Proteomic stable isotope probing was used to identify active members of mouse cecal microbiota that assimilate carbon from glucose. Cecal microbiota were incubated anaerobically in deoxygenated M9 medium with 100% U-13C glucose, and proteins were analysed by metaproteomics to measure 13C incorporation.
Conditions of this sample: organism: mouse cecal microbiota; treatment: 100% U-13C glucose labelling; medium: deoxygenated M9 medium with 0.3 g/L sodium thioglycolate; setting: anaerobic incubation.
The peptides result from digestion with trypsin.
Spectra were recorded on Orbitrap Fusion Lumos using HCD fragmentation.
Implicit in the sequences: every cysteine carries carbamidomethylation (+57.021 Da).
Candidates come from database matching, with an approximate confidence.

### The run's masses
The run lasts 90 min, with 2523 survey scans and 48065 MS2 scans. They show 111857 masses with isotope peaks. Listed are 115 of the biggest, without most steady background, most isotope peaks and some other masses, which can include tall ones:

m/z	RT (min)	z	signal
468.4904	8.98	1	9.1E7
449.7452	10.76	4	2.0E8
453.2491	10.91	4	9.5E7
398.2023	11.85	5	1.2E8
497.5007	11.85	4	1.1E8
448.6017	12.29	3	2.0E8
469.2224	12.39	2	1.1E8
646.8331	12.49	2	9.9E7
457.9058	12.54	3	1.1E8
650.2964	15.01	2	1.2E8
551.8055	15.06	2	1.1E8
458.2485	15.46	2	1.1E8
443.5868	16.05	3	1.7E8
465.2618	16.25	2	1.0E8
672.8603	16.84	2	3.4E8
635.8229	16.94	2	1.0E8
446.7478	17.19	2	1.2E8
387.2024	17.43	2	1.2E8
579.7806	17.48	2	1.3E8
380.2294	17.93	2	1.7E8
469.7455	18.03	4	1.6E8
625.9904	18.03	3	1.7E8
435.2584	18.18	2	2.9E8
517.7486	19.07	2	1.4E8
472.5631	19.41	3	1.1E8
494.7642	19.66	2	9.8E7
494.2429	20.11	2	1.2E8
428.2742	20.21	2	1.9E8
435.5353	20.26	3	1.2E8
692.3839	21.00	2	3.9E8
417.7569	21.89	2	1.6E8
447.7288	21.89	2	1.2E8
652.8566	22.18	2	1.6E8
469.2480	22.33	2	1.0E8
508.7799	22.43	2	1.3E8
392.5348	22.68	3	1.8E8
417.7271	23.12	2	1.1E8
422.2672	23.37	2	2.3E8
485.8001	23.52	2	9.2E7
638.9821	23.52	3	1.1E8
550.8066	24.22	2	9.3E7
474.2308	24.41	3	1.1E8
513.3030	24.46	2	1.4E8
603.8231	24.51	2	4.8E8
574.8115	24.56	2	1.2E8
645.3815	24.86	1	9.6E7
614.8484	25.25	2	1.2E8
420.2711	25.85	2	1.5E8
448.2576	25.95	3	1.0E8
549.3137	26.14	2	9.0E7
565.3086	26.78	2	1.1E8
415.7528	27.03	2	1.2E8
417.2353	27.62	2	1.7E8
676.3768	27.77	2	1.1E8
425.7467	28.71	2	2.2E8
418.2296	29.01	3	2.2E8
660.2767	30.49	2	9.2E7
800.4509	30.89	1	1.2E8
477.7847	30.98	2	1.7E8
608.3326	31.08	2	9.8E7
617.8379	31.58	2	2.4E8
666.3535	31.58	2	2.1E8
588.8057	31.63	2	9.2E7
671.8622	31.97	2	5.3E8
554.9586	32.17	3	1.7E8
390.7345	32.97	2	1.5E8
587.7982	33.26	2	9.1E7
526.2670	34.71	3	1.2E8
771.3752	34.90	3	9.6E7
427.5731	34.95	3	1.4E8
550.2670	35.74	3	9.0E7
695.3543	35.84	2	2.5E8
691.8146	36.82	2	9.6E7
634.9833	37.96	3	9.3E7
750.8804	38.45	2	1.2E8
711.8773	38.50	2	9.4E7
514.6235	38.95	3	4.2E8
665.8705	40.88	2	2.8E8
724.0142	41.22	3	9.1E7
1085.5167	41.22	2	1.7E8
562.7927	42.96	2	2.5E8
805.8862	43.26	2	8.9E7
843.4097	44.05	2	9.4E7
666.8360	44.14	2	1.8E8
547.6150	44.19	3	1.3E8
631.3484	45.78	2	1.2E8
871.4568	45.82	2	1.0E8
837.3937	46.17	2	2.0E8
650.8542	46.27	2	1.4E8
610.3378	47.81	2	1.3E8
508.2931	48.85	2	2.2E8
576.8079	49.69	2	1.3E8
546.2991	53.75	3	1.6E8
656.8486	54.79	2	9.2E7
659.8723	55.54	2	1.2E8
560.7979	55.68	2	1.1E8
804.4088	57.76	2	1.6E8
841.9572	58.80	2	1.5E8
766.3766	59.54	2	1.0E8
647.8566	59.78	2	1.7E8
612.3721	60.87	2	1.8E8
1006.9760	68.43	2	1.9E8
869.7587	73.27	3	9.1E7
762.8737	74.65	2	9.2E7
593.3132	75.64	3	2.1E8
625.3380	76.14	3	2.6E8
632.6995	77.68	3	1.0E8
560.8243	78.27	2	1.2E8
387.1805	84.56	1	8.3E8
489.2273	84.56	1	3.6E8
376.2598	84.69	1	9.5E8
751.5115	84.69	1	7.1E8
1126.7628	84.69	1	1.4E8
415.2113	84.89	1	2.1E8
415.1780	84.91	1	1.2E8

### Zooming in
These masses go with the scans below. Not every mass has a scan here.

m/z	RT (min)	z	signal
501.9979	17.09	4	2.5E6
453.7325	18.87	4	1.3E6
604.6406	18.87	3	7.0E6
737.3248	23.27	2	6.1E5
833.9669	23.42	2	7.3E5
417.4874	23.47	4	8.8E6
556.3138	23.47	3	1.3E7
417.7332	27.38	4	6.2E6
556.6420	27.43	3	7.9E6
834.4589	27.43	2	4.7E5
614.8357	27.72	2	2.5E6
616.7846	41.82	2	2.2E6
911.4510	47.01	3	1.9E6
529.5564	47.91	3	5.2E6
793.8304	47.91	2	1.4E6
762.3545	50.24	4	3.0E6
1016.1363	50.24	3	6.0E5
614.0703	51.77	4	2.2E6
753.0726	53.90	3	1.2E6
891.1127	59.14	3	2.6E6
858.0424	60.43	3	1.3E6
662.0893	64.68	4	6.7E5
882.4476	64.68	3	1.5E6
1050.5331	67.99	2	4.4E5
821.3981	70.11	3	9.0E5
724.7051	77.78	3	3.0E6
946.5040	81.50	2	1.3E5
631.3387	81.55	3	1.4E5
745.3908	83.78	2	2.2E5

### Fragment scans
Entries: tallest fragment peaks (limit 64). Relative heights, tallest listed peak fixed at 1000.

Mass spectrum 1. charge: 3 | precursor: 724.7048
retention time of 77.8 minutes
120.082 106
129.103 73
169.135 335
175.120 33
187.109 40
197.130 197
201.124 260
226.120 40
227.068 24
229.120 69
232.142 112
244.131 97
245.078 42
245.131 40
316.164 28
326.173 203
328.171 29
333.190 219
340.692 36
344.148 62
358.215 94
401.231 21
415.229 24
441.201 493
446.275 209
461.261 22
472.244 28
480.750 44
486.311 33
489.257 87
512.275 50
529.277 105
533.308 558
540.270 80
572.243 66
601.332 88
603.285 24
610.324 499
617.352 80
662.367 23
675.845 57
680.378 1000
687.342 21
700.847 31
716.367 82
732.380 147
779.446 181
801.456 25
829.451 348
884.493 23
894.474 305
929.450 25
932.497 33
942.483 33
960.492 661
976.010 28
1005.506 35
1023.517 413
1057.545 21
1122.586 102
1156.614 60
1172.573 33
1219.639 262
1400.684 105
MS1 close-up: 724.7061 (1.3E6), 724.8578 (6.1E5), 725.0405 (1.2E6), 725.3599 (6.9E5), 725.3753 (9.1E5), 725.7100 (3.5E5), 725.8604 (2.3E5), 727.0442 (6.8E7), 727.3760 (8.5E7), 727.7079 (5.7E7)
Likeliest peptide: no peptide assigned

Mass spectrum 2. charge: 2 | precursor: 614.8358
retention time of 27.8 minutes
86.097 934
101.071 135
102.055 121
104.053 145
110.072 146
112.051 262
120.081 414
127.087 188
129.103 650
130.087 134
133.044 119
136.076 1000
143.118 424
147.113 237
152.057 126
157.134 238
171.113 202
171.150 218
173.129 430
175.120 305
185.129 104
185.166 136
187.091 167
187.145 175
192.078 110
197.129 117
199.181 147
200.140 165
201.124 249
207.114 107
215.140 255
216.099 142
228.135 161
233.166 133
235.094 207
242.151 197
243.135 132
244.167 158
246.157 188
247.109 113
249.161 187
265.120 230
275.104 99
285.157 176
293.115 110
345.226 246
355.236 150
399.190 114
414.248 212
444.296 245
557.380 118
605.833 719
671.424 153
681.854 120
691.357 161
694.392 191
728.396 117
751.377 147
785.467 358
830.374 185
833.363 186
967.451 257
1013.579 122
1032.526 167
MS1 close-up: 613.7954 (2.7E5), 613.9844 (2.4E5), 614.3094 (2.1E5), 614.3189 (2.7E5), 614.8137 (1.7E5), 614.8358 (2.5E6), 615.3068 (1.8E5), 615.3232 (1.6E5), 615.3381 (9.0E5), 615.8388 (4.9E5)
Likeliest peptide: QSDINNLVVAR, probability 99%
Ion assignments:
| m/z | ion |
|---|---|
| 86.097 | immonium L/I |
| 101.071 | a1+ |
| 175.120 | y1+ |
| 216.099 | b2+ |
| 246.157 | y2+ |
| 345.226 | y3+ |
| 444.296 | y4+ |
| 557.380 | y5+ |
| 605.833 | precursor-H2O++ |
| 671.424 | y6+ |
| 785.467 | y7+ |
| 1013.579 | y9+ |

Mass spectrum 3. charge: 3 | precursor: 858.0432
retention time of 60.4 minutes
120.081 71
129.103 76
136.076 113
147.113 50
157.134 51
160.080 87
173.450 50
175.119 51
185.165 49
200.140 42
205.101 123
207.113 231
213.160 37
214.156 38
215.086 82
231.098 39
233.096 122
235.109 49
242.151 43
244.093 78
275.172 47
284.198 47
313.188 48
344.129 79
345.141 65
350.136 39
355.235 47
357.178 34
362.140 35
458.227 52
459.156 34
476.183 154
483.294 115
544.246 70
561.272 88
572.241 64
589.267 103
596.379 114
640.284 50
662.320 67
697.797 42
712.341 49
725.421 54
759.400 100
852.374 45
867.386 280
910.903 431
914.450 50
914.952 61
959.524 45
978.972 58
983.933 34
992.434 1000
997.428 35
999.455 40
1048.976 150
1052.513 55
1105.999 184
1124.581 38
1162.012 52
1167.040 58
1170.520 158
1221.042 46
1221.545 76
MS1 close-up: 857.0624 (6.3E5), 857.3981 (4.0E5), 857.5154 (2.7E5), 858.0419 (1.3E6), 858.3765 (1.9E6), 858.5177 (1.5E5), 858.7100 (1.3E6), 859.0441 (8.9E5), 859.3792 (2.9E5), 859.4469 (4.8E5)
Likeliest peptide: MTENIYSPLEDRYESGMSYMR, probability 99%
Ion assignments:
| m/z | ion |
|---|---|
| 136.076 | immonium Y |
| 175.119 | y1+ |
| 205.101 | a2+ |
| 215.086 | b2-H2O+ |
| 231.098 | internal TE |
| 233.096 | b2+ |
| 244.093 | internal EN |
| 344.129 | b3-H2O+ |
| 345.141 | internal TEN |
| 357.178 | internal ENI |
| 362.140 | b3+ |
| 458.227 | internal TENI |
| 459.156 | b4-NH3+ |
| 476.183 | b4+ |
| 561.272 | a5+ |
| 572.241 | b5-NH3+ |
| 589.267 | b5+ |
| 640.284 | y10++ |
| 697.797 | y11++ |
| 852.374 | precursor-NH3+++ |
| 867.386 | y14++ |
| 910.903 | y15++ |
| 992.434 | y16++ |
| 1048.976 | y17++ |
| 1105.999 | y18++ |
| 1162.012 | y19-NH3++ |
| 1170.520 | y19++ |
| 1221.042 | y20++ |
| 1221.545 | y20++ M+1 |

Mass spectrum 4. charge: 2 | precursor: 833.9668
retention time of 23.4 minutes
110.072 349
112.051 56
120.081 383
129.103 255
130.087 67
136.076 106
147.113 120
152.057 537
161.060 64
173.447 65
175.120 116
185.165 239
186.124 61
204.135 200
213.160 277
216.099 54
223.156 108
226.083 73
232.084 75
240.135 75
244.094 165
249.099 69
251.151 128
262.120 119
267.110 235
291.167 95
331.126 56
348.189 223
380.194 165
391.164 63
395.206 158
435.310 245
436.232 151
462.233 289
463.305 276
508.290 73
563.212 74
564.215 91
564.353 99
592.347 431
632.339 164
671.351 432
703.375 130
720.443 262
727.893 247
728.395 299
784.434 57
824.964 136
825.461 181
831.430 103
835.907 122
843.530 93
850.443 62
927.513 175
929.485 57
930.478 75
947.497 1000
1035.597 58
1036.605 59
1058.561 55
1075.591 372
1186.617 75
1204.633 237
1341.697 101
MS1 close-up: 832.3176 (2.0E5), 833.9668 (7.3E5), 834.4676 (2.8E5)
Likeliest peptide: VLLHEKPFAGINGSGK, probability 99%
Ion assignments:
| m/z | ion |
|---|---|
| 110.072 | immonium H |
| 120.081 | immonium F |
| 129.103 | y1-H2O+ |
| 130.087 | y1-NH3+ |
| 147.113 | y1+ |
| 185.165 | a2+ |
| 186.124 | y2-H2O+ |
| 204.135 | y2+ |
| 213.160 | b2+ |
| 223.156 | internal LH-CO |
| 249.099 | internal HE-H2O |
| 251.151 | internal LH |
| 267.110 | internal HE |
| 291.167 | y3+ |
| 348.189 | y4+ |
| 380.194 | internal LHE |
| 395.206 | internal HEK |
| 435.310 | a4+ |
| 462.233 | y5+ |
| 463.305 | b4+ |
| 508.290 | internal LHEK |
| 564.353 | a5+ |
| 592.347 | b5+ |
| 632.339 | y7+ |
| 671.351 | y13++ |
| 703.375 | y8+ |
| 720.443 | b6+ |
| 727.893 | y14++ |
| 728.395 | y14++ M+1 |
| 784.434 | y15++ |
| 824.964 | precursor-H2O++ |
| 825.461 | precursor-NH3++ |
| 850.443 | y9+ |
| 929.485 | y10-H2O+ |
| 930.478 | y10-NH3+ |
| 947.497 | y10+ |
| 1035.597 | b9+ |
| 1036.605 | b9+ M+1 |
| 1058.561 | y11-NH3+ |
| 1075.591 | y11+ |
| 1186.617 | y12-H2O+ |
| 1204.633 | y12+ |
| 1341.697 | y13+ |

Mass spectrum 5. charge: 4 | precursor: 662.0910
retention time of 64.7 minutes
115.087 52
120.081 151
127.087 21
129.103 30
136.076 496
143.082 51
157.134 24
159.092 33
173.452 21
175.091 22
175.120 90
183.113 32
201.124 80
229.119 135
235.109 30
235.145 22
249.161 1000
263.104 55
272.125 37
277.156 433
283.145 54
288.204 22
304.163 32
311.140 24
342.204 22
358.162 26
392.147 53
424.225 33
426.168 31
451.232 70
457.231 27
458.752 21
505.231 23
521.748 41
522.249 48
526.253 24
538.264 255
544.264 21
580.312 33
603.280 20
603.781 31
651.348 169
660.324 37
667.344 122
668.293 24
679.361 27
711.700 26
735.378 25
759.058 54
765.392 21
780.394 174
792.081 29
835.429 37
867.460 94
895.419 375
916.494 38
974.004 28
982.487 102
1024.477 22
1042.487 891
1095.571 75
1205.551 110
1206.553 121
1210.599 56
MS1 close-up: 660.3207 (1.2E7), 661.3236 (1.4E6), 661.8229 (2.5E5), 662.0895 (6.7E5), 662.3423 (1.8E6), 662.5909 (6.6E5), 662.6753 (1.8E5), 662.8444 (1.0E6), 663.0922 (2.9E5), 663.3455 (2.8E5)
Likeliest peptide: AAEVAAWFENKAPEIDWSKVQQK, probability 90%
Ion assignments:
| m/z | ion |
|---|---|
| 115.087 | a2+ |
| 120.081 | immonium F |
| 129.103 | y1-H2O+ |
| 143.082 | b2+ |
| 159.092 | immonium W |
| 272.125 | b3+ |
| 424.225 | b5-H2O+ |
| 679.361 | y11++ |
| 711.700 | y17+++ |
| 735.378 | y18+++ |
| 759.058 | y19+++ |
| 792.081 | y20+++ |
| 974.004 | y16++ |
Probably co-isolated: LDLDSLSYELR, 2+, precursor 662.34. Ions: y1+ 175.120, b2+ 229.119, y2+ 288.204, b3+ 342.204, b4+ 457.231, b5+ 544.264, y4+ 580.312, y5+ 667.344, y7+ 867.460, y8+ 982.487, y9+ 1095.571, y10+ 1210.599

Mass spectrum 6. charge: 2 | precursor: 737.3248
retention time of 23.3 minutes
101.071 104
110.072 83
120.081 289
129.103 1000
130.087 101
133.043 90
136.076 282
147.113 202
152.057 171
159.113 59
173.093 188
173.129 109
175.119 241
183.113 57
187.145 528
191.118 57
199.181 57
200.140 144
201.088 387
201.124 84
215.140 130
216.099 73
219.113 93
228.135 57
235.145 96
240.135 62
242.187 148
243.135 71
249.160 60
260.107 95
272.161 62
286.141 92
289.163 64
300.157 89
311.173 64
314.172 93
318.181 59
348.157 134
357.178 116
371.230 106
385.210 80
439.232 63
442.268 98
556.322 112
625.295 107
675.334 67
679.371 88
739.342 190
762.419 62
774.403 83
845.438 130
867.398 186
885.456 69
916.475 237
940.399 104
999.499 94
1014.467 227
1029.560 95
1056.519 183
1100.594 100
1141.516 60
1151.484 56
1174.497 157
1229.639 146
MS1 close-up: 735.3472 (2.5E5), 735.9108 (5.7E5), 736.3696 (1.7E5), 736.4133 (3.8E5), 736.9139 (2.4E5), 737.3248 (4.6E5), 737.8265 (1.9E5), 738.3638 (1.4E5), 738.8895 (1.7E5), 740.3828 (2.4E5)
Likeliest peptide: AEVCFQNGEYTR, probability 99%
Ion assignments:
| m/z | ion |
|---|---|
| 101.071 | immonium Q |
| 120.081 | immonium F |
| 133.043 | immonium C(cam) |
| 136.076 | immonium Y |
| 173.093 | a2+ |
| 175.119 | y1+ |
| 201.088 | b2+ |
| 272.161 | a3+ |
| 300.157 | b3+ |
| 439.232 | y3+ |
| 625.295 | y5+ |
| 739.342 | y6+ |
| 867.398 | y7+ |
| 1014.467 | y8+ |
| 1174.497 | y9+ |

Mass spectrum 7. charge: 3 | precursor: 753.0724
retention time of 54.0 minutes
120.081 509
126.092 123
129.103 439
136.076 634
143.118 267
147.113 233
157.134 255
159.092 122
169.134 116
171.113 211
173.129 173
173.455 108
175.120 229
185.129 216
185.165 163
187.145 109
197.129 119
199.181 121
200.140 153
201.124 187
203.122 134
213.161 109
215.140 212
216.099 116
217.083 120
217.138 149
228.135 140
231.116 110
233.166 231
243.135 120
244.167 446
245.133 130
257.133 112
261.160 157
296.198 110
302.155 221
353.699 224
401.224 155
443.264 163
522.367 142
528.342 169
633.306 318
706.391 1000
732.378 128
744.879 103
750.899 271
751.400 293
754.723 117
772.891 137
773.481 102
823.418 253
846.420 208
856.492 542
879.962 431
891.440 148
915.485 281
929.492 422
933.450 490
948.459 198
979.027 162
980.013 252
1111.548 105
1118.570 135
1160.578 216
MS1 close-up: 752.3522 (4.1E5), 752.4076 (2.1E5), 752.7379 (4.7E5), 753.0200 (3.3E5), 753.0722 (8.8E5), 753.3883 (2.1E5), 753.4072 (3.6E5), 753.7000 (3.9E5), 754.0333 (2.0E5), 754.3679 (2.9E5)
Likeliest peptide: ALIEAGADAVKVGIGPGSICTTR as its M+1 isotope, probability 90%
Ion assignments:
| m/z | ion |
|---|---|
| 157.134 | a2+ |
| 175.120 | y1+ |
| 185.129 | b2+ |
| 633.306 | y5-NH3+ |
| 879.962 | y18++ |
| 891.440 | y8+ |
| 915.485 | y19++ |
| 948.459 | y9+ |
| 980.013 | y20++ |
| 1118.570 | y11+ |

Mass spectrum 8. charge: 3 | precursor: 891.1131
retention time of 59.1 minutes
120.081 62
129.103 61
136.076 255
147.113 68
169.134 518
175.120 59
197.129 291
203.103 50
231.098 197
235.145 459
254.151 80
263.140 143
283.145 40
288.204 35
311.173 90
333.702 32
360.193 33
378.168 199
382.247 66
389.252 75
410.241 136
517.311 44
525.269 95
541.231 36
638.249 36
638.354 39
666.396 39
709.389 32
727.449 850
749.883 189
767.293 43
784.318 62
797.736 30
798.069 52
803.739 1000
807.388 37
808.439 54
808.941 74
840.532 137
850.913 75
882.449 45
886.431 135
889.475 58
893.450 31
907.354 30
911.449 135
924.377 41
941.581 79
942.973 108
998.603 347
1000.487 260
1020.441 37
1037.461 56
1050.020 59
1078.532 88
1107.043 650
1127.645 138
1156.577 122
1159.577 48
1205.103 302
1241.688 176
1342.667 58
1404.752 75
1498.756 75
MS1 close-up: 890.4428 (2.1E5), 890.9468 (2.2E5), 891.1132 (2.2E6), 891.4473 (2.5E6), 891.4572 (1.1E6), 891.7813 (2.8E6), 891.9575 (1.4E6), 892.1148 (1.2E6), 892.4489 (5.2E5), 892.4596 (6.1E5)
Likeliest peptide: YVPVGGVDLASDPIEYNTDRYTVK, probability 99%
Ion assignments:
| m/z | ion |
|---|---|
| 129.103 | y1-H2O+ |
| 136.076 | immonium Y |
| 147.113 | y1+ |
| 235.145 | a2+ |
| 254.151 | internal PVG |
| 263.140 | b2+ |
| 311.173 | internal PVGG |
| 333.702 | y5++ |
| 360.193 | b3+ |
| 410.241 | internal PVGGV |
| 525.269 | internal PVGGVD |
| 666.396 | y5+ |
| 749.883 | y12++ |
| 803.739 | y22+++ |
| 850.913 | y14++ |
| 886.431 | y15++ |
| 942.973 | y16++ |
| 1000.487 | y17++ |
| 1050.020 | y18++ |
| 1078.532 | y19++ |
| 1107.043 | y20++ |
| 1156.577 | y21++ |
| 1159.577 | y9+ |
| 1205.103 | y22++ |
| 1498.756 | y12+ |

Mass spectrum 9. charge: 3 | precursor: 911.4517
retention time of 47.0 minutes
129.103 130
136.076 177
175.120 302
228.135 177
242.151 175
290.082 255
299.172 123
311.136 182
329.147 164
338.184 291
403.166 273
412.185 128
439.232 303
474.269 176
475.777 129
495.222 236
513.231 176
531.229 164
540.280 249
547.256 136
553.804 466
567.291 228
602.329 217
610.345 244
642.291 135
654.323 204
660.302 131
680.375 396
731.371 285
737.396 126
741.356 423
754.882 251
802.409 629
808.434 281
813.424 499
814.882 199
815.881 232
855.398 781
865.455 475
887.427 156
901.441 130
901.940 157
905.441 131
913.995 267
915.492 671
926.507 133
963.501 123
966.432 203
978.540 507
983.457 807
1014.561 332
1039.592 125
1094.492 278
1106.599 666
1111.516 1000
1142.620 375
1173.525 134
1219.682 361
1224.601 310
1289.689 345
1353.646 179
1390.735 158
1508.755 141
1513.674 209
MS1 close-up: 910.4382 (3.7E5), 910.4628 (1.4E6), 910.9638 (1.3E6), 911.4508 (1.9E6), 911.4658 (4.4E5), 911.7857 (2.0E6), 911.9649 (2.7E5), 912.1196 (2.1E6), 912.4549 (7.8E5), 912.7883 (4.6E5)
Likeliest peptide: SGTIHAIGAGIQICEIQQNSNTTYR, probability 99%
Ion assignments:
| m/z | ion |
|---|---|
| 136.076 | immonium Y |
| 175.120 | y1+ |
| 242.151 | internal IQ |
| 290.082 | internal CE |
| 299.172 | internal GIQ |
| 338.184 | y2+ |
| 403.166 | internal ICE |
| 439.232 | y3+ |
| 531.229 | internal QICE |
| 540.280 | y4+ |
| 547.256 | y9-H2O++ |
| 553.804 | b12++ |
| 567.291 | b6+ |
| 610.345 | b13++ |
| 654.323 | y5+ |
| 680.375 | b7+ |
| 737.396 | b8+ |
| 741.356 | y6+ |
| 754.882 | b15++ |
| 808.434 | b9+ |
| 855.398 | y7+ |
| 865.455 | b10+ |
| 966.432 | y8-NH3+ |
| 978.540 | b11+ |
| 983.457 | y8+ |
| 1094.492 | y9-NH3+ |
| 1106.599 | b12+ |
| 1111.516 | y9+ |
| 1219.682 | b13+ |
| 1224.601 | y10+ |
| 1353.646 | y11+ |
| 1508.755 | b15+ |
| 1513.674 | y12+ |

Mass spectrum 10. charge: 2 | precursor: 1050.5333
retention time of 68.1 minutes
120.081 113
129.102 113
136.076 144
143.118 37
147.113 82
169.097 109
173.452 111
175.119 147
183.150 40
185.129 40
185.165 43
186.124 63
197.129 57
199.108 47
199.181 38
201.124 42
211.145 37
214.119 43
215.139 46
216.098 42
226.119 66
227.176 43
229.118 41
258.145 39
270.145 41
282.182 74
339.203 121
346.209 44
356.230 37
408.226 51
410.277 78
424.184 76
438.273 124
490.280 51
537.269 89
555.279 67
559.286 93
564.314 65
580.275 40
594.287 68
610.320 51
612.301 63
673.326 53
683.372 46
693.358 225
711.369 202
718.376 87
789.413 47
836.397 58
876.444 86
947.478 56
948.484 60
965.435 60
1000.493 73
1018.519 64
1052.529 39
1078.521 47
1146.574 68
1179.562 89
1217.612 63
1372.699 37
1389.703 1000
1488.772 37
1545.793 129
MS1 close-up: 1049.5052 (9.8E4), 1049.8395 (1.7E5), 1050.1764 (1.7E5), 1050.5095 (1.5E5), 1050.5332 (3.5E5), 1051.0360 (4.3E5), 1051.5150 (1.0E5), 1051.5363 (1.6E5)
Likeliest peptide: GDTPALGVPITLEYNPTADR, probability 99%
Ion assignments:
| m/z | ion |
|---|---|
| 136.076 | immonium Y |
| 169.097 | internal PA |
| 175.119 | y1+ |
| 183.150 | internal PI-CO |
| 185.129 | internal AL |
| 197.129 | internal VP |
| 199.108 | internal TP |
| 211.145 | internal PI |
| 215.139 | internal IT |
| 270.145 | internal TPA |
| 282.182 | internal PAL |
| 339.203 | internal PALG |
| 424.184 | b5-H2O+ |
| 438.273 | internal PALGV |
| 537.269 | b6-H2O+ |
| 555.279 | b6+ |
| 559.286 | y5+ |
| 594.287 | b7-H2O+ |
| 612.301 | b7+ |
| 673.326 | y6+ |
| 683.372 | a8+ |
| 693.358 | b8-H2O+ |
| 711.369 | b8+ |
| 836.397 | y7+ |
| 965.435 | y8+ |
| 1078.521 | y9+ |
| 1179.562 | y10+ |
| 1389.703 | y12+ |
| 1488.772 | y13+ |
| 1545.793 | y14+ |

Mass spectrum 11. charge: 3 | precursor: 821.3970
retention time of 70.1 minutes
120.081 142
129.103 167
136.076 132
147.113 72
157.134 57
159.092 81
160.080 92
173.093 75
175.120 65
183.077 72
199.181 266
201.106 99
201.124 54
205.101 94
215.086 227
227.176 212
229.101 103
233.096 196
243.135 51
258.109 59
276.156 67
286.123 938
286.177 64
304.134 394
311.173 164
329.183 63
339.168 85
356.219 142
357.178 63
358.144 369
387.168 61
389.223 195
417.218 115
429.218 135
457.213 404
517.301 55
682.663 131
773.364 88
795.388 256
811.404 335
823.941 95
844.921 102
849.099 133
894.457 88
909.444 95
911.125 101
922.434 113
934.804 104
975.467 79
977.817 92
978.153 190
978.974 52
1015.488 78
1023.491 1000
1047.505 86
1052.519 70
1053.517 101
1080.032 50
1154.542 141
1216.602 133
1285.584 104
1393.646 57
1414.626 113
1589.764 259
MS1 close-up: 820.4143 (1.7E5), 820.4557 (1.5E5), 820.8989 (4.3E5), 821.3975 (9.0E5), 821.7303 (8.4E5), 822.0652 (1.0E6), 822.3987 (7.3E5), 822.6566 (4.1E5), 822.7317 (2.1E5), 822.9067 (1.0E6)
Likeliest peptide: MTALPMEVPVSYQEISHCIEK, probability 99%
Ion assignments:
| m/z | ion |
|---|---|
| 129.103 | y1-H2O+ |
| 136.076 | immonium Y |
| 147.113 | y1+ |
| 173.093 | internal TA |
| 201.106 | internal PM-CO |
| 201.124 | internal IS |
| 205.101 | a2+ |
| 215.086 | b2-H2O+ |
| 229.101 | internal PM |
| 233.096 | b2+ |
| 243.135 | internal EI |
| 258.109 | internal QE |
| 276.156 | y2+ |
| 286.123 | b3-H2O+ |
| 286.177 | internal TAL |
| 304.134 | b3+ |
| 358.144 | internal PME |
| 389.223 | a4+ |
| 417.218 | b4+ |
| 457.213 | internal PMEV |
| 773.364 | y6+ |
| 795.388 | y13++ |
| 844.921 | y14++ |
| 909.444 | y15++ |
| 1015.488 | y8+ |
| 1023.491 | y17++ |
| 1080.032 | y18++ |
| 1393.646 | y11+ |
| 1589.764 | y13+ |

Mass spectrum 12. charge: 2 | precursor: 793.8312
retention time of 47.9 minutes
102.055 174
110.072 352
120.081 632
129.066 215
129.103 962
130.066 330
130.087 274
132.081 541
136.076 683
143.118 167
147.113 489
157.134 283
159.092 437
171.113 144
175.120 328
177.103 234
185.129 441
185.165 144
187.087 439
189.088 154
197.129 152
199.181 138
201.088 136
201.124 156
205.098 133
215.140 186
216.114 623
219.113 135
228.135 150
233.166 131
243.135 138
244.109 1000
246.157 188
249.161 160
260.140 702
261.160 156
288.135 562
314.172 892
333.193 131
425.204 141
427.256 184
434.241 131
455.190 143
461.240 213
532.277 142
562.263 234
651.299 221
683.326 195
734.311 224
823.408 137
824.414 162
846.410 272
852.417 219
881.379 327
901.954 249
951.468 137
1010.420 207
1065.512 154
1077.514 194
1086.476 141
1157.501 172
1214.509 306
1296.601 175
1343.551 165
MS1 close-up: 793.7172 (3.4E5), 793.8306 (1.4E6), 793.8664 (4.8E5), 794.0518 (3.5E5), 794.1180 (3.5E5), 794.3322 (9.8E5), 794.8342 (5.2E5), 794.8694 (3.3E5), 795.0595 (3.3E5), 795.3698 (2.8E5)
Likeliest peptide: GWEGFEFGDHYDK, probability 99%
Ion assignments:
| m/z | ion |
|---|---|
| 102.055 | immonium E |
| 110.072 | immonium H |
| 120.081 | immonium F |
| 129.103 | y1-H2O+ |
| 130.087 | y1-NH3+ |
| 136.076 | immonium Y |
| 147.113 | y1+ |
| 159.092 | immonium W |
| 216.114 | a2+ |
| 244.109 | b2+ |
| 425.204 | y3+ |
| 562.263 | y4+ |
| 734.311 | y6+ |
| 881.379 | y7+ |
| 1010.420 | y8+ |
| 1157.501 | y9+ |
| 1214.509 | y10+ |
| 1343.551 | y11+ |

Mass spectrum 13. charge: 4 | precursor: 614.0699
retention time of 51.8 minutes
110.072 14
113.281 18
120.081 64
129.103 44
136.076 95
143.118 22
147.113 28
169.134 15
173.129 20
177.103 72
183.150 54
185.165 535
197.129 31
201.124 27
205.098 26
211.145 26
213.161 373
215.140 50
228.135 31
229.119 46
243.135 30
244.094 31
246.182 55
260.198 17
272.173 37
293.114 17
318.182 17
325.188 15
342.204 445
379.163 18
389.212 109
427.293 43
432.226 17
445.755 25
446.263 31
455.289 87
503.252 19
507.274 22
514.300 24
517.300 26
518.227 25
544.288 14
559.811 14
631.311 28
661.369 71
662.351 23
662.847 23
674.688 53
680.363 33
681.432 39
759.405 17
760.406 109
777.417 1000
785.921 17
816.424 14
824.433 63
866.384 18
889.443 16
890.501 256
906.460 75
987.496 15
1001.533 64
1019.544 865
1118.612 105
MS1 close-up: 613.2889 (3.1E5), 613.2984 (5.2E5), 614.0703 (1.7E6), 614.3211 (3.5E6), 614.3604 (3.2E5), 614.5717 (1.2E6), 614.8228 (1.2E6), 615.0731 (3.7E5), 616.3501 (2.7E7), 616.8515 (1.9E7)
Likeliest peptide: GFINPIYEPVYDEKGEIKDVK, probability 90%
Ion assignments:
| m/z | ion |
|---|---|
| 120.081 | immonium F |
| 129.103 | y1-H2O+ |
| 136.076 | immonium Y |
| 147.113 | y1+ |
| 177.103 | a2+ |
| 205.098 | b2+ |
| 246.182 | y2+ |
| 318.182 | b3+ |
| 432.226 | b4+ |
| 507.274 | y13+++ |
| 514.300 | y9-H2O++ |
| 662.351 | y11++ |
| 662.847 | y11++ M+1 |
| 674.688 | y17+++ |
| 760.406 | y13++ |
| 906.460 | y15++ |

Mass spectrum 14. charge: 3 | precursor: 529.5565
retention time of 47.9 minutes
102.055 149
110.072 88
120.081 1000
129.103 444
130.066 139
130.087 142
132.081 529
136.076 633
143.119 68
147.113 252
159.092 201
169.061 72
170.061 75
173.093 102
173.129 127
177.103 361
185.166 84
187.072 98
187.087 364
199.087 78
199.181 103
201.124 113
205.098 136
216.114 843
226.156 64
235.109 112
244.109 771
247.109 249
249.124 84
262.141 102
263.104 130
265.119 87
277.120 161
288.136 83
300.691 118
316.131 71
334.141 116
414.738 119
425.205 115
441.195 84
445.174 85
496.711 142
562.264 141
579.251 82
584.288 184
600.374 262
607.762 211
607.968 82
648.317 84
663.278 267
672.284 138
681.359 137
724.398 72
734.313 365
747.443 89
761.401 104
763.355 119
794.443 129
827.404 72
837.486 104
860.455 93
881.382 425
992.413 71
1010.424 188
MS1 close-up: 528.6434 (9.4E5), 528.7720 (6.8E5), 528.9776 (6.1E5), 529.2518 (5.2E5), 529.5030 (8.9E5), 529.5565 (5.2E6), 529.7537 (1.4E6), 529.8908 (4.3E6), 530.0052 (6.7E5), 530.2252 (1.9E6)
The same neutral mass as scan 12, in a different charge state and at about the same time. Shared peaks include scan 12's b2+, y1+, y3+, y4+, y6+, y7+ and y8+.
Likeliest peptide: GWEGFEFGDHYDK, probability 99%
Ion assignments:
| m/z | ion |
|---|---|
| 102.055 | immonium E |
| 110.072 | immonium H |
| 120.081 | immonium F |
| 129.103 | y1-H2O+ |
| 130.087 | y1-NH3+ |
| 136.076 | immonium Y |
| 147.113 | y1+ |
| 159.092 | immonium W |
| 169.061 | internal EG-H2O |
| 177.103 | internal GF-CO |
| 187.072 | internal EG |
| 205.098 | internal GF |
| 216.114 | a2+ |
| 244.109 | b2+ |
| 249.124 | internal FE-CO |
| 262.141 | y2+ |
| 277.120 | internal FE |
| 288.136 | internal WE-CO |
| 316.131 | internal WE |
| 334.141 | internal EGF |
| 425.205 | y3+ |
| 441.195 | y7++ |
| 496.711 | y8-H2O++ |
| 562.264 | y4+ |
| 579.251 | y9++ |
| 607.762 | y10++ |
| 663.278 | y11-H2O++ |
| 672.284 | y11++ |
| 734.313 | y6+ |
| 881.382 | y7+ |
| 992.413 | y8-H2O+ |
| 1010.424 | y8+ |

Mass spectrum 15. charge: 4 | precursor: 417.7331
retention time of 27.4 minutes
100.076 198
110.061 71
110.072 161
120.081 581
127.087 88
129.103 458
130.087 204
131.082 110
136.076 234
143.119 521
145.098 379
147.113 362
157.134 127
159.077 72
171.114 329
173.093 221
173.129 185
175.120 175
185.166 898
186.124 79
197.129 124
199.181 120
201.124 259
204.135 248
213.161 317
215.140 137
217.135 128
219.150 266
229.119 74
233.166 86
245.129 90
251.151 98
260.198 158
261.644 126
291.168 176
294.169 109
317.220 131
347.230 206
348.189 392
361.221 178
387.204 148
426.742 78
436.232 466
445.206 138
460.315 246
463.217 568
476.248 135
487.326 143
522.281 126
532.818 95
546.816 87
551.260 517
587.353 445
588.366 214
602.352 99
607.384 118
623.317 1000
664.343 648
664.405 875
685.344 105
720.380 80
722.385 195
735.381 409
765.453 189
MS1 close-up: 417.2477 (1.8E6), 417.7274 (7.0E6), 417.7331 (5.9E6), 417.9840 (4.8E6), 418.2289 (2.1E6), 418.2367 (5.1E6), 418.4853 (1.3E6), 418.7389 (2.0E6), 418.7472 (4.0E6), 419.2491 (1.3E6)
Relative to scan 4, this peptide measures about 0.98 Da heavier. The peaks in common include that scan's b2+, y1+, y2+, y3+ and y4+. Shifted by that mass: scan 4's y5+ to 463.217.
Likeliest peptide: VLLHEKPFAGIN[Deamidated]GSGK, probability 90%
Ion assignments:
| m/z | ion |
|---|---|
| 110.072 | immonium H |
| 120.081 | immonium F |
| 129.103 | y1-H2O+ |
| 130.087 | y1-NH3+ |
| 147.113 | y1+ |
| 185.166 | a2+ |
| 186.124 | y2-H2O+ |
| 204.135 | y2+ |
| 213.161 | b2+ |
| 291.168 | y3+ |
| 348.189 | y4+ |
| 445.206 | y5-H2O+ |
| 463.217 | y5+ |
| 546.816 | b10++ |

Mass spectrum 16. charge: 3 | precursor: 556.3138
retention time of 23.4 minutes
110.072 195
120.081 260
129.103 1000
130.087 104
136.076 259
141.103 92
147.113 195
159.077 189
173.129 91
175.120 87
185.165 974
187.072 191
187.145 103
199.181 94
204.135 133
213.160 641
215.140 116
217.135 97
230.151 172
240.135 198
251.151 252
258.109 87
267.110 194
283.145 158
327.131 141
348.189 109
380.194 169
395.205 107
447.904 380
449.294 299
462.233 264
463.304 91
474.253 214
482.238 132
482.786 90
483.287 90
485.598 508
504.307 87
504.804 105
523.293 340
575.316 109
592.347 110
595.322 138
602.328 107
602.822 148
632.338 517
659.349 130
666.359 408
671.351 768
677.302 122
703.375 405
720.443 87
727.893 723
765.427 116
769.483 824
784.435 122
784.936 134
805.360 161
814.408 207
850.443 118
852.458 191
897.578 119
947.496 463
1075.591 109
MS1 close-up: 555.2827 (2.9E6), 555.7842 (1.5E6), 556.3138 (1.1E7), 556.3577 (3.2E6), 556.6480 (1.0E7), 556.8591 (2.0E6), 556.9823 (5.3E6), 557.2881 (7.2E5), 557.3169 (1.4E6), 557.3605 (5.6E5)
The same neutral mass as scan 4, at another charge and at about the same time. The peaks in common include scan 4's y7+, y8+, y9+, y10+, y11+, y13++, y14++ and y15++.
Likeliest peptide: VLLHEKPFAGINGSGK, probability 99%
Ion assignments:
| m/z | ion |
|---|---|
| 110.072 | immonium H |
| 120.081 | immonium F |
| 129.103 | y1-H2O+ |
| 130.087 | y1-NH3+ |
| 147.113 | y1+ |
| 185.165 | a2+ |
| 204.135 | y2+ |
| 213.160 | b2+ |
| 251.151 | internal LH |
| 267.110 | internal HE |
| 348.189 | y4+ |
| 380.194 | internal LHE |
| 395.205 | internal HEK |
| 447.904 | y13+++ |
| 462.233 | y5+ |
| 463.304 | b4+ |
| 474.253 | y10++ |
| 482.786 | b8++ |
| 483.287 | b8++ M+1 |
| 485.598 | y14+++ |
| 523.293 | y15+++ |
| 575.316 | y6+ |
| 592.347 | b5+ |
| 602.822 | y12++ |
| 632.338 | y7+ |
| 671.351 | y13++ |
| 703.375 | y8+ |
| 720.443 | b6+ |
| 727.893 | y14++ |
| 784.435 | y15++ |
| 784.936 | y15++ M+1 |
| 850.443 | y9+ |
| 947.496 | y10+ |
| 1075.591 | y11+ |
Probably co-isolated: DAASVAIYGSR, 2+, precursor 555.28. Ions: y1+ 175.120, b2+ 187.072, b3+ 258.109, y4+ 482.238, y5+ 595.322, y6+ 666.359, y7+ 765.427, y8+ 852.458

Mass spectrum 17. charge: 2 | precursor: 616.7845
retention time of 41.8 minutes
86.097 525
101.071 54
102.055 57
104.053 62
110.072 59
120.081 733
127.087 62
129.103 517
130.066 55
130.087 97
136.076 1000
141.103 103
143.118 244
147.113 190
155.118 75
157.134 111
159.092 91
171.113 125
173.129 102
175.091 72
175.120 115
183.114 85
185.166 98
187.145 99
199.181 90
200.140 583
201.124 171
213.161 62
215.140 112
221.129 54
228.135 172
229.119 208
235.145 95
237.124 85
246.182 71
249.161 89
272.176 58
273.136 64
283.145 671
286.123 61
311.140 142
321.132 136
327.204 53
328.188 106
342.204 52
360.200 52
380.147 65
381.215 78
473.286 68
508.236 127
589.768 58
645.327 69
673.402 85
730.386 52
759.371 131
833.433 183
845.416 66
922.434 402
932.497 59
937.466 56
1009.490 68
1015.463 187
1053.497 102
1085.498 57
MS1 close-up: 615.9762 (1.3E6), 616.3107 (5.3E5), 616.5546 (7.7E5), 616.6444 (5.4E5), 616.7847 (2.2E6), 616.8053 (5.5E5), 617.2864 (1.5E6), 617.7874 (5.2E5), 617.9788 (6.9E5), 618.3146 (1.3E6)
Likeliest peptide: FYYNTYSFK, probability 99%
Ion assignments:
| m/z | ion |
|---|---|
| 120.081 | immonium F |
| 129.103 | y1-H2O+ |
| 130.087 | y1-NH3+ |
| 136.076 | immonium Y |
| 147.113 | y1+ |
| 283.145 | a2+ |
| 311.140 | b2+ |
| 381.215 | y3+ |
| 645.327 | y5+ |
| 759.371 | y6+ |
| 922.434 | y7+ |
| 1085.498 | y8+ |

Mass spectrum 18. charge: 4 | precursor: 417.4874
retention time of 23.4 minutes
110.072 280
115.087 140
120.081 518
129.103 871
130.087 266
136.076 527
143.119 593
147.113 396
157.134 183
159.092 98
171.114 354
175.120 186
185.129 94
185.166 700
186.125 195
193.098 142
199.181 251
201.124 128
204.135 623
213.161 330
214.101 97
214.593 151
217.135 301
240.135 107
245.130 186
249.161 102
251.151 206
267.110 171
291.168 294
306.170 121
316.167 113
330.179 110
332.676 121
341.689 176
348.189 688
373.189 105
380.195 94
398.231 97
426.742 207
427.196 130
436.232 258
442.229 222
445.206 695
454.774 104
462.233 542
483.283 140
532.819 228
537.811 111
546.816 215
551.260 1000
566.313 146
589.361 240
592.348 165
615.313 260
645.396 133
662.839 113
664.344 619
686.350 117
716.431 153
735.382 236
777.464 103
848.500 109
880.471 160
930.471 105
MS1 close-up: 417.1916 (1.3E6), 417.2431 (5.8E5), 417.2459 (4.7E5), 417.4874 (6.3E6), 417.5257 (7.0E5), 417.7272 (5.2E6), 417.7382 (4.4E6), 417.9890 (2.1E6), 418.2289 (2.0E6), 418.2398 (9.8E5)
Same neutral mass as scan 16, in a different charge state and at about the same time. The peaks in common include that scan's b2+, b5+, y1+, y2+, y4+ and y5+.
Likeliest peptide: VLLHEKPFAGINGSGK, probability 99%
Ion assignments:
| m/z | ion |
|---|---|
| 110.072 | immonium H |
| 120.081 | immonium F |
| 129.103 | y1-H2O+ |
| 130.087 | y1-NH3+ |
| 147.113 | y1+ |
| 185.166 | a2+ |
| 186.125 | y2-H2O+ |
| 204.135 | y2+ |
| 213.161 | b2+ |
| 291.168 | y3+ |
| 316.167 | internal PFA |
| 330.179 | y4-H2O+ |
| 348.189 | y4+ |
| 373.189 | internal PFAG |
| 380.195 | internal LHE |
| 445.206 | y5-NH3+ |
| 462.233 | y5+ |
| 537.811 | b10-H2O++ |
| 546.816 | b10++ |
| 592.348 | b5+ |
| 615.313 | y7-NH3+ |
| 662.839 | y13-NH3++ |
| 686.350 | y8-NH3+ |
| 930.471 | y10-NH3+ |

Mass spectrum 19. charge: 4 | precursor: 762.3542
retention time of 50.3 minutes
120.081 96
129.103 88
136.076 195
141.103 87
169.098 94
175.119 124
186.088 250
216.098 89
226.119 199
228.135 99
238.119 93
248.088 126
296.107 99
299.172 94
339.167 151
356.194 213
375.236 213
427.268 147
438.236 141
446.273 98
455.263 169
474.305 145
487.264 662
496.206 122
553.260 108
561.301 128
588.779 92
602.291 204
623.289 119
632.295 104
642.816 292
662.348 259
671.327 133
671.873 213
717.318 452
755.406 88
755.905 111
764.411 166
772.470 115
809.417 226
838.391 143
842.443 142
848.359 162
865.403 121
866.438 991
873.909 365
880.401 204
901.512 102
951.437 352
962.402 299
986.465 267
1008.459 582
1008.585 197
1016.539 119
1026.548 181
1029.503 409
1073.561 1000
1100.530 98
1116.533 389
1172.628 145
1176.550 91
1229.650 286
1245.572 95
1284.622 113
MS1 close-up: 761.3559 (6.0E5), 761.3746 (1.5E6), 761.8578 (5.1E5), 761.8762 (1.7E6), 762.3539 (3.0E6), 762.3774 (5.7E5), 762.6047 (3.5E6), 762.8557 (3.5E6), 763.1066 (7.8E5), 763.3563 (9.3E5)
Likeliest peptide: TNSYHKDVLNSWTEAPAGLNMDDPSQR, probability 90%
Ion assignments:
| m/z | ion |
|---|---|
| 136.076 | immonium Y |
| 175.119 | y1+ |
| 216.098 | b2+ |
| 226.119 | internal PAG |
| 356.194 | internal AGLN |
| 487.264 | y4+ |
| 602.291 | y5+ |
| 717.318 | y6+ |
| 838.391 | b14++ |
| 848.359 | y7+ |
| 865.403 | b15-NH3++ |
| 873.909 | b15++ |
| 962.402 | y8+ |
| 986.465 | b18++ |

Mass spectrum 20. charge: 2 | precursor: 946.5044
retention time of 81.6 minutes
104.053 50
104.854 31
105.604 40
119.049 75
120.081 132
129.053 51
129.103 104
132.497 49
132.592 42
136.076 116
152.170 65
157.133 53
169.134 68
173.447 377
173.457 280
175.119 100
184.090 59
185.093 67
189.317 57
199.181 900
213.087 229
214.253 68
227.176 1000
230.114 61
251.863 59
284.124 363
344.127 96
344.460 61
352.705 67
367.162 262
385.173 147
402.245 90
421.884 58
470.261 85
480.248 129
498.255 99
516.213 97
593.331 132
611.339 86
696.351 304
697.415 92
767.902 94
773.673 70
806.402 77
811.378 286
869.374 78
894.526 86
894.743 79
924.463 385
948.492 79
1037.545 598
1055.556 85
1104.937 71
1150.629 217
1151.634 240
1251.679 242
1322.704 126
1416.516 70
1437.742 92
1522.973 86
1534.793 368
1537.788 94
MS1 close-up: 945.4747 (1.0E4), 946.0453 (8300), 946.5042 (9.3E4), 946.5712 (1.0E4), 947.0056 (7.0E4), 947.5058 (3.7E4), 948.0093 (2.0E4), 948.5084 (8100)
Likeliest peptide: IIMPDATILLDYMLNR, probability 99%
Ion assignments:
| m/z | ion |
|---|---|
| 104.053 | immonium M |
| 136.076 | immonium Y |
| 175.119 | y1+ |
| 185.093 | internal PD-CO |
| 199.181 | a2+ |
| 213.087 | internal PD |
| 227.176 | b2+ |
| 284.124 | internal PDA |
| 344.127 | internal MPD |
| 385.173 | internal PDAT |
| 402.245 | y3+ |
| 498.255 | internal PDATI |
| 611.339 | internal PDATIL |
| 696.351 | y5+ |
| 767.902 | y13++ |
| 811.378 | y6+ |
| 924.463 | y7+ |
| 1037.545 | y8+ |
| 1150.629 | y9+ |
| 1151.634 | y9+ M+1 |
| 1251.679 | y10+ |
| 1322.704 | y11+ |
| 1437.742 | y12+ |
| 1534.793 | y13+ |

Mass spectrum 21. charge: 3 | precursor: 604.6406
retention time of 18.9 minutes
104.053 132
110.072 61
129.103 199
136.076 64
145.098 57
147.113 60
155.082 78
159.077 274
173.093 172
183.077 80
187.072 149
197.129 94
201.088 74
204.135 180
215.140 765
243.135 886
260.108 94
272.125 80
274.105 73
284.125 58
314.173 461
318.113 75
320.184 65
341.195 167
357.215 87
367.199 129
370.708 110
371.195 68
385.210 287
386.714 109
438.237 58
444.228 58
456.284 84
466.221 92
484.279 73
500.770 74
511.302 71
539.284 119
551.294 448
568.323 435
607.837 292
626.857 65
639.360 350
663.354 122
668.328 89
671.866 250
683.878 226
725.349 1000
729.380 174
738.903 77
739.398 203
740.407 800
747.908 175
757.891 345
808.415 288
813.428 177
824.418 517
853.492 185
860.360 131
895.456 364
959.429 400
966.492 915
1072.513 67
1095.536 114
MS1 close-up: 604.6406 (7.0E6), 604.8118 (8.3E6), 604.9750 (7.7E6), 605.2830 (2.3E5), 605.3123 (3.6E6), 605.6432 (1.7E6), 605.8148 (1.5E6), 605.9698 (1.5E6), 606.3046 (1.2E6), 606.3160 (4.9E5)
Likeliest peptide: DAMQNGDKVITAGGIHGK, probability 99%
Ion assignments:
| m/z | ion |
|---|---|
| 104.053 | immonium M |
| 110.072 | immonium H |
| 129.103 | y1-H2O+ |
| 147.113 | y1+ |
| 159.077 | a2+ |
| 187.072 | b2+ |
| 204.135 | y2+ |
| 318.113 | b3+ |
| 320.184 | y7++ |
| 341.195 | y3+ |
| 370.708 | y8++ |
| 456.284 | internal DKVI |
| 511.302 | y5+ |
| 551.294 | y6-NH3+ |
| 568.323 | y6+ |
| 626.857 | y13++ |
| 639.360 | y7+ |
| 683.878 | y14++ |
| 738.903 | y15-H2O++ |
| 739.398 | y15-NH3++ |
| 740.407 | y8+ |
| 747.908 | y15++ |
| 813.428 | y16++ |
| 853.492 | y9+ |
| 860.360 | b8+ |
| 959.429 | b9+ |
| 1072.513 | b10+ |

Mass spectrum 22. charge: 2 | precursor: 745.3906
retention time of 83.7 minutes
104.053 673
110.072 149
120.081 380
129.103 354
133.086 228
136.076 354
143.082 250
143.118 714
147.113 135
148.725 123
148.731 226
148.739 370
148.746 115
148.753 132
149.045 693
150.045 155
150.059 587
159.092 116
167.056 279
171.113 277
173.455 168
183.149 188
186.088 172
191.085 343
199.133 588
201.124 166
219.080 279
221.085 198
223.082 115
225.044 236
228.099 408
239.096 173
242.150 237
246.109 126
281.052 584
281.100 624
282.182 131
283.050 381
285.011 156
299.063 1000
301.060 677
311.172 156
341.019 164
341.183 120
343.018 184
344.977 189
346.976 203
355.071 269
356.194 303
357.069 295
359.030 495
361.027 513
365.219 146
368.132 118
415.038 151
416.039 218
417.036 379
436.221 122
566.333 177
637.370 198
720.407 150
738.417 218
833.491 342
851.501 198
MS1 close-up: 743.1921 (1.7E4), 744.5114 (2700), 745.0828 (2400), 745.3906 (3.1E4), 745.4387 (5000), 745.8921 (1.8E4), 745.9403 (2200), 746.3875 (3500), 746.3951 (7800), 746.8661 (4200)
Likeliest peptide: GIANPIATILSAAM[Oxidation]M, probability 98%
Ion assignments:
| m/z | ion |
|---|---|
| 104.053 | immonium M |
| 143.118 | a2+ |
| 150.059 | y1+ |
| 171.113 | b2+ |
| 242.150 | b3+ |
| 282.182 | internal PIA |
| 356.194 | b4+ |
| 368.132 | y3+ |
| 436.221 | b5-NH3+ |
| 566.333 | b6+ |
| 637.370 | b7+ |
| 720.407 | b8-H2O+ |
| 738.417 | b8+ |
| 833.491 | b9-H2O+ |
| 851.501 | b9+ |

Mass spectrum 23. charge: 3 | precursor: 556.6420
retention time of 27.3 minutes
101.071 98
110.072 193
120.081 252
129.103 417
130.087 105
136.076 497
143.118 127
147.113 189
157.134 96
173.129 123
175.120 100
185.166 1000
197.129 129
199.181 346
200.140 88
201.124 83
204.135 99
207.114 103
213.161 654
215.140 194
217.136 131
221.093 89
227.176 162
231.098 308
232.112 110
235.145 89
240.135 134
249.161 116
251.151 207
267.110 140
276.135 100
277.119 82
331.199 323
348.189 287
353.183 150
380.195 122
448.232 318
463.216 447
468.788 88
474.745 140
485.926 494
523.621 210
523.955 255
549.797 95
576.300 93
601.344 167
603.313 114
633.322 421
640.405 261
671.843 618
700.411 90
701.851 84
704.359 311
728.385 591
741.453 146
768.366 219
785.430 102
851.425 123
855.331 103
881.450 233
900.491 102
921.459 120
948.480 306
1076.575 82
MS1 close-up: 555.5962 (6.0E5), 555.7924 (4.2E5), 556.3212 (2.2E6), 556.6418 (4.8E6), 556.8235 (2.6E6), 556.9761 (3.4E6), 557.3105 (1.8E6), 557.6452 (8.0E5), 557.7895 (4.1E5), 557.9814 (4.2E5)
Same neutral mass as scan 15, at another charge and at about the same time. Shared peaks include that scan's b2+, y1+, y2+, y4+ and y5+.
Likeliest peptide: VLLHEKPFAGIN[Deamidated]GSGK, probability 99%
Ion assignments:
| m/z | ion |
|---|---|
| 110.072 | immonium H |
| 120.081 | immonium F |
| 129.103 | y1-H2O+ |
| 130.087 | y1-NH3+ |
| 147.113 | y1+ |
| 185.166 | a2+ |
| 199.181 | internal LL-CO |
| 204.135 | y2+ |
| 213.161 | b2+ |
| 227.176 | internal LL |
| 232.112 | y5++ |
| 251.151 | internal LH |
| 267.110 | internal HE |
| 276.135 | internal FAG |
| 348.189 | y4+ |
| 380.195 | internal LHE |
| 448.232 | y13+++ |
| 463.216 | y5+ |
| 474.745 | y10++ |
| 485.926 | y14+++ |
| 523.621 | y15+++ |
| 523.955 | y15+++ M+1 |
| 576.300 | y6+ |
| 603.313 | y12++ |
| 633.322 | y7+ |
| 671.843 | y13++ |
| 704.359 | y8+ |
| 728.385 | y14++ |
| 851.425 | y9+ |
| 948.480 | y10+ |
| 1076.575 | y11+ |

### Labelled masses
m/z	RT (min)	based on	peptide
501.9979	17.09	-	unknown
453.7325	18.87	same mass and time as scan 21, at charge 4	DAMQNGDKVITAGGIHGK
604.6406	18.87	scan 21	DAMQNGDKVITAGGIHGK
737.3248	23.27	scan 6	AEVCFQNGEYTR
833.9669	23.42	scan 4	VLLHEKPFAGINGSGK
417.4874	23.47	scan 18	VLLHEKPFAGINGSGK
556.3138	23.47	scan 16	VLLHEKPFAGINGSGK
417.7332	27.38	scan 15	VLLHEKPFAGIN[Deamidated]GSGK
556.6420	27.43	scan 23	VLLHEKPFAGIN[Deamidated]GSGK
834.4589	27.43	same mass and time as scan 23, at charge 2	VLLHEKPFAGIN[Deamidated]GSGK
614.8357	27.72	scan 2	QSDINNLVVAR
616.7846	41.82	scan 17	FYYNTYSFK
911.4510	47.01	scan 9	SGTIHAIGAGIQICEIQQNSNTTYR
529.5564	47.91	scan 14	GWEGFEFGDHYDK
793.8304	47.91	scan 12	GWEGFEFGDHYDK
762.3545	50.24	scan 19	TNSYHKDVLNSWTEAPAGLNMDDPSQR
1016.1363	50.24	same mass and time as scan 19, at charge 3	TNSYHKDVLNSWTEAPAGLNMDDPSQR
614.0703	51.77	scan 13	GFINPIYEPVYDEKGEIKDVK
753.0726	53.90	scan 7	ALIEAGADAVKVGIGPGSICTTR as its M+1 isotope
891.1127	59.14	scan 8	YVPVGGVDLASDPIEYNTDRYTVK
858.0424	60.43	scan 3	MTENIYSPLEDRYESGMSYMR
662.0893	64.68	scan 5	AAEVAAWFENKAPEIDWSKVQQK
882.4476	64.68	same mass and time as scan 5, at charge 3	AAEVAAWFENKAPEIDWSKVQQK
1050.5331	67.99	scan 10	GDTPALGVPITLEYNPTADR
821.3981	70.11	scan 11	MTALPMEVPVSYQEISHCIEK
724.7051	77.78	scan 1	unknown
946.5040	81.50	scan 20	IIMPDATILLDYMLNR
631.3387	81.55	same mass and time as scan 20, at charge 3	IIMPDATILLDYMLNR
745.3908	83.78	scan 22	GIANPIATILSAAM[Oxidation]M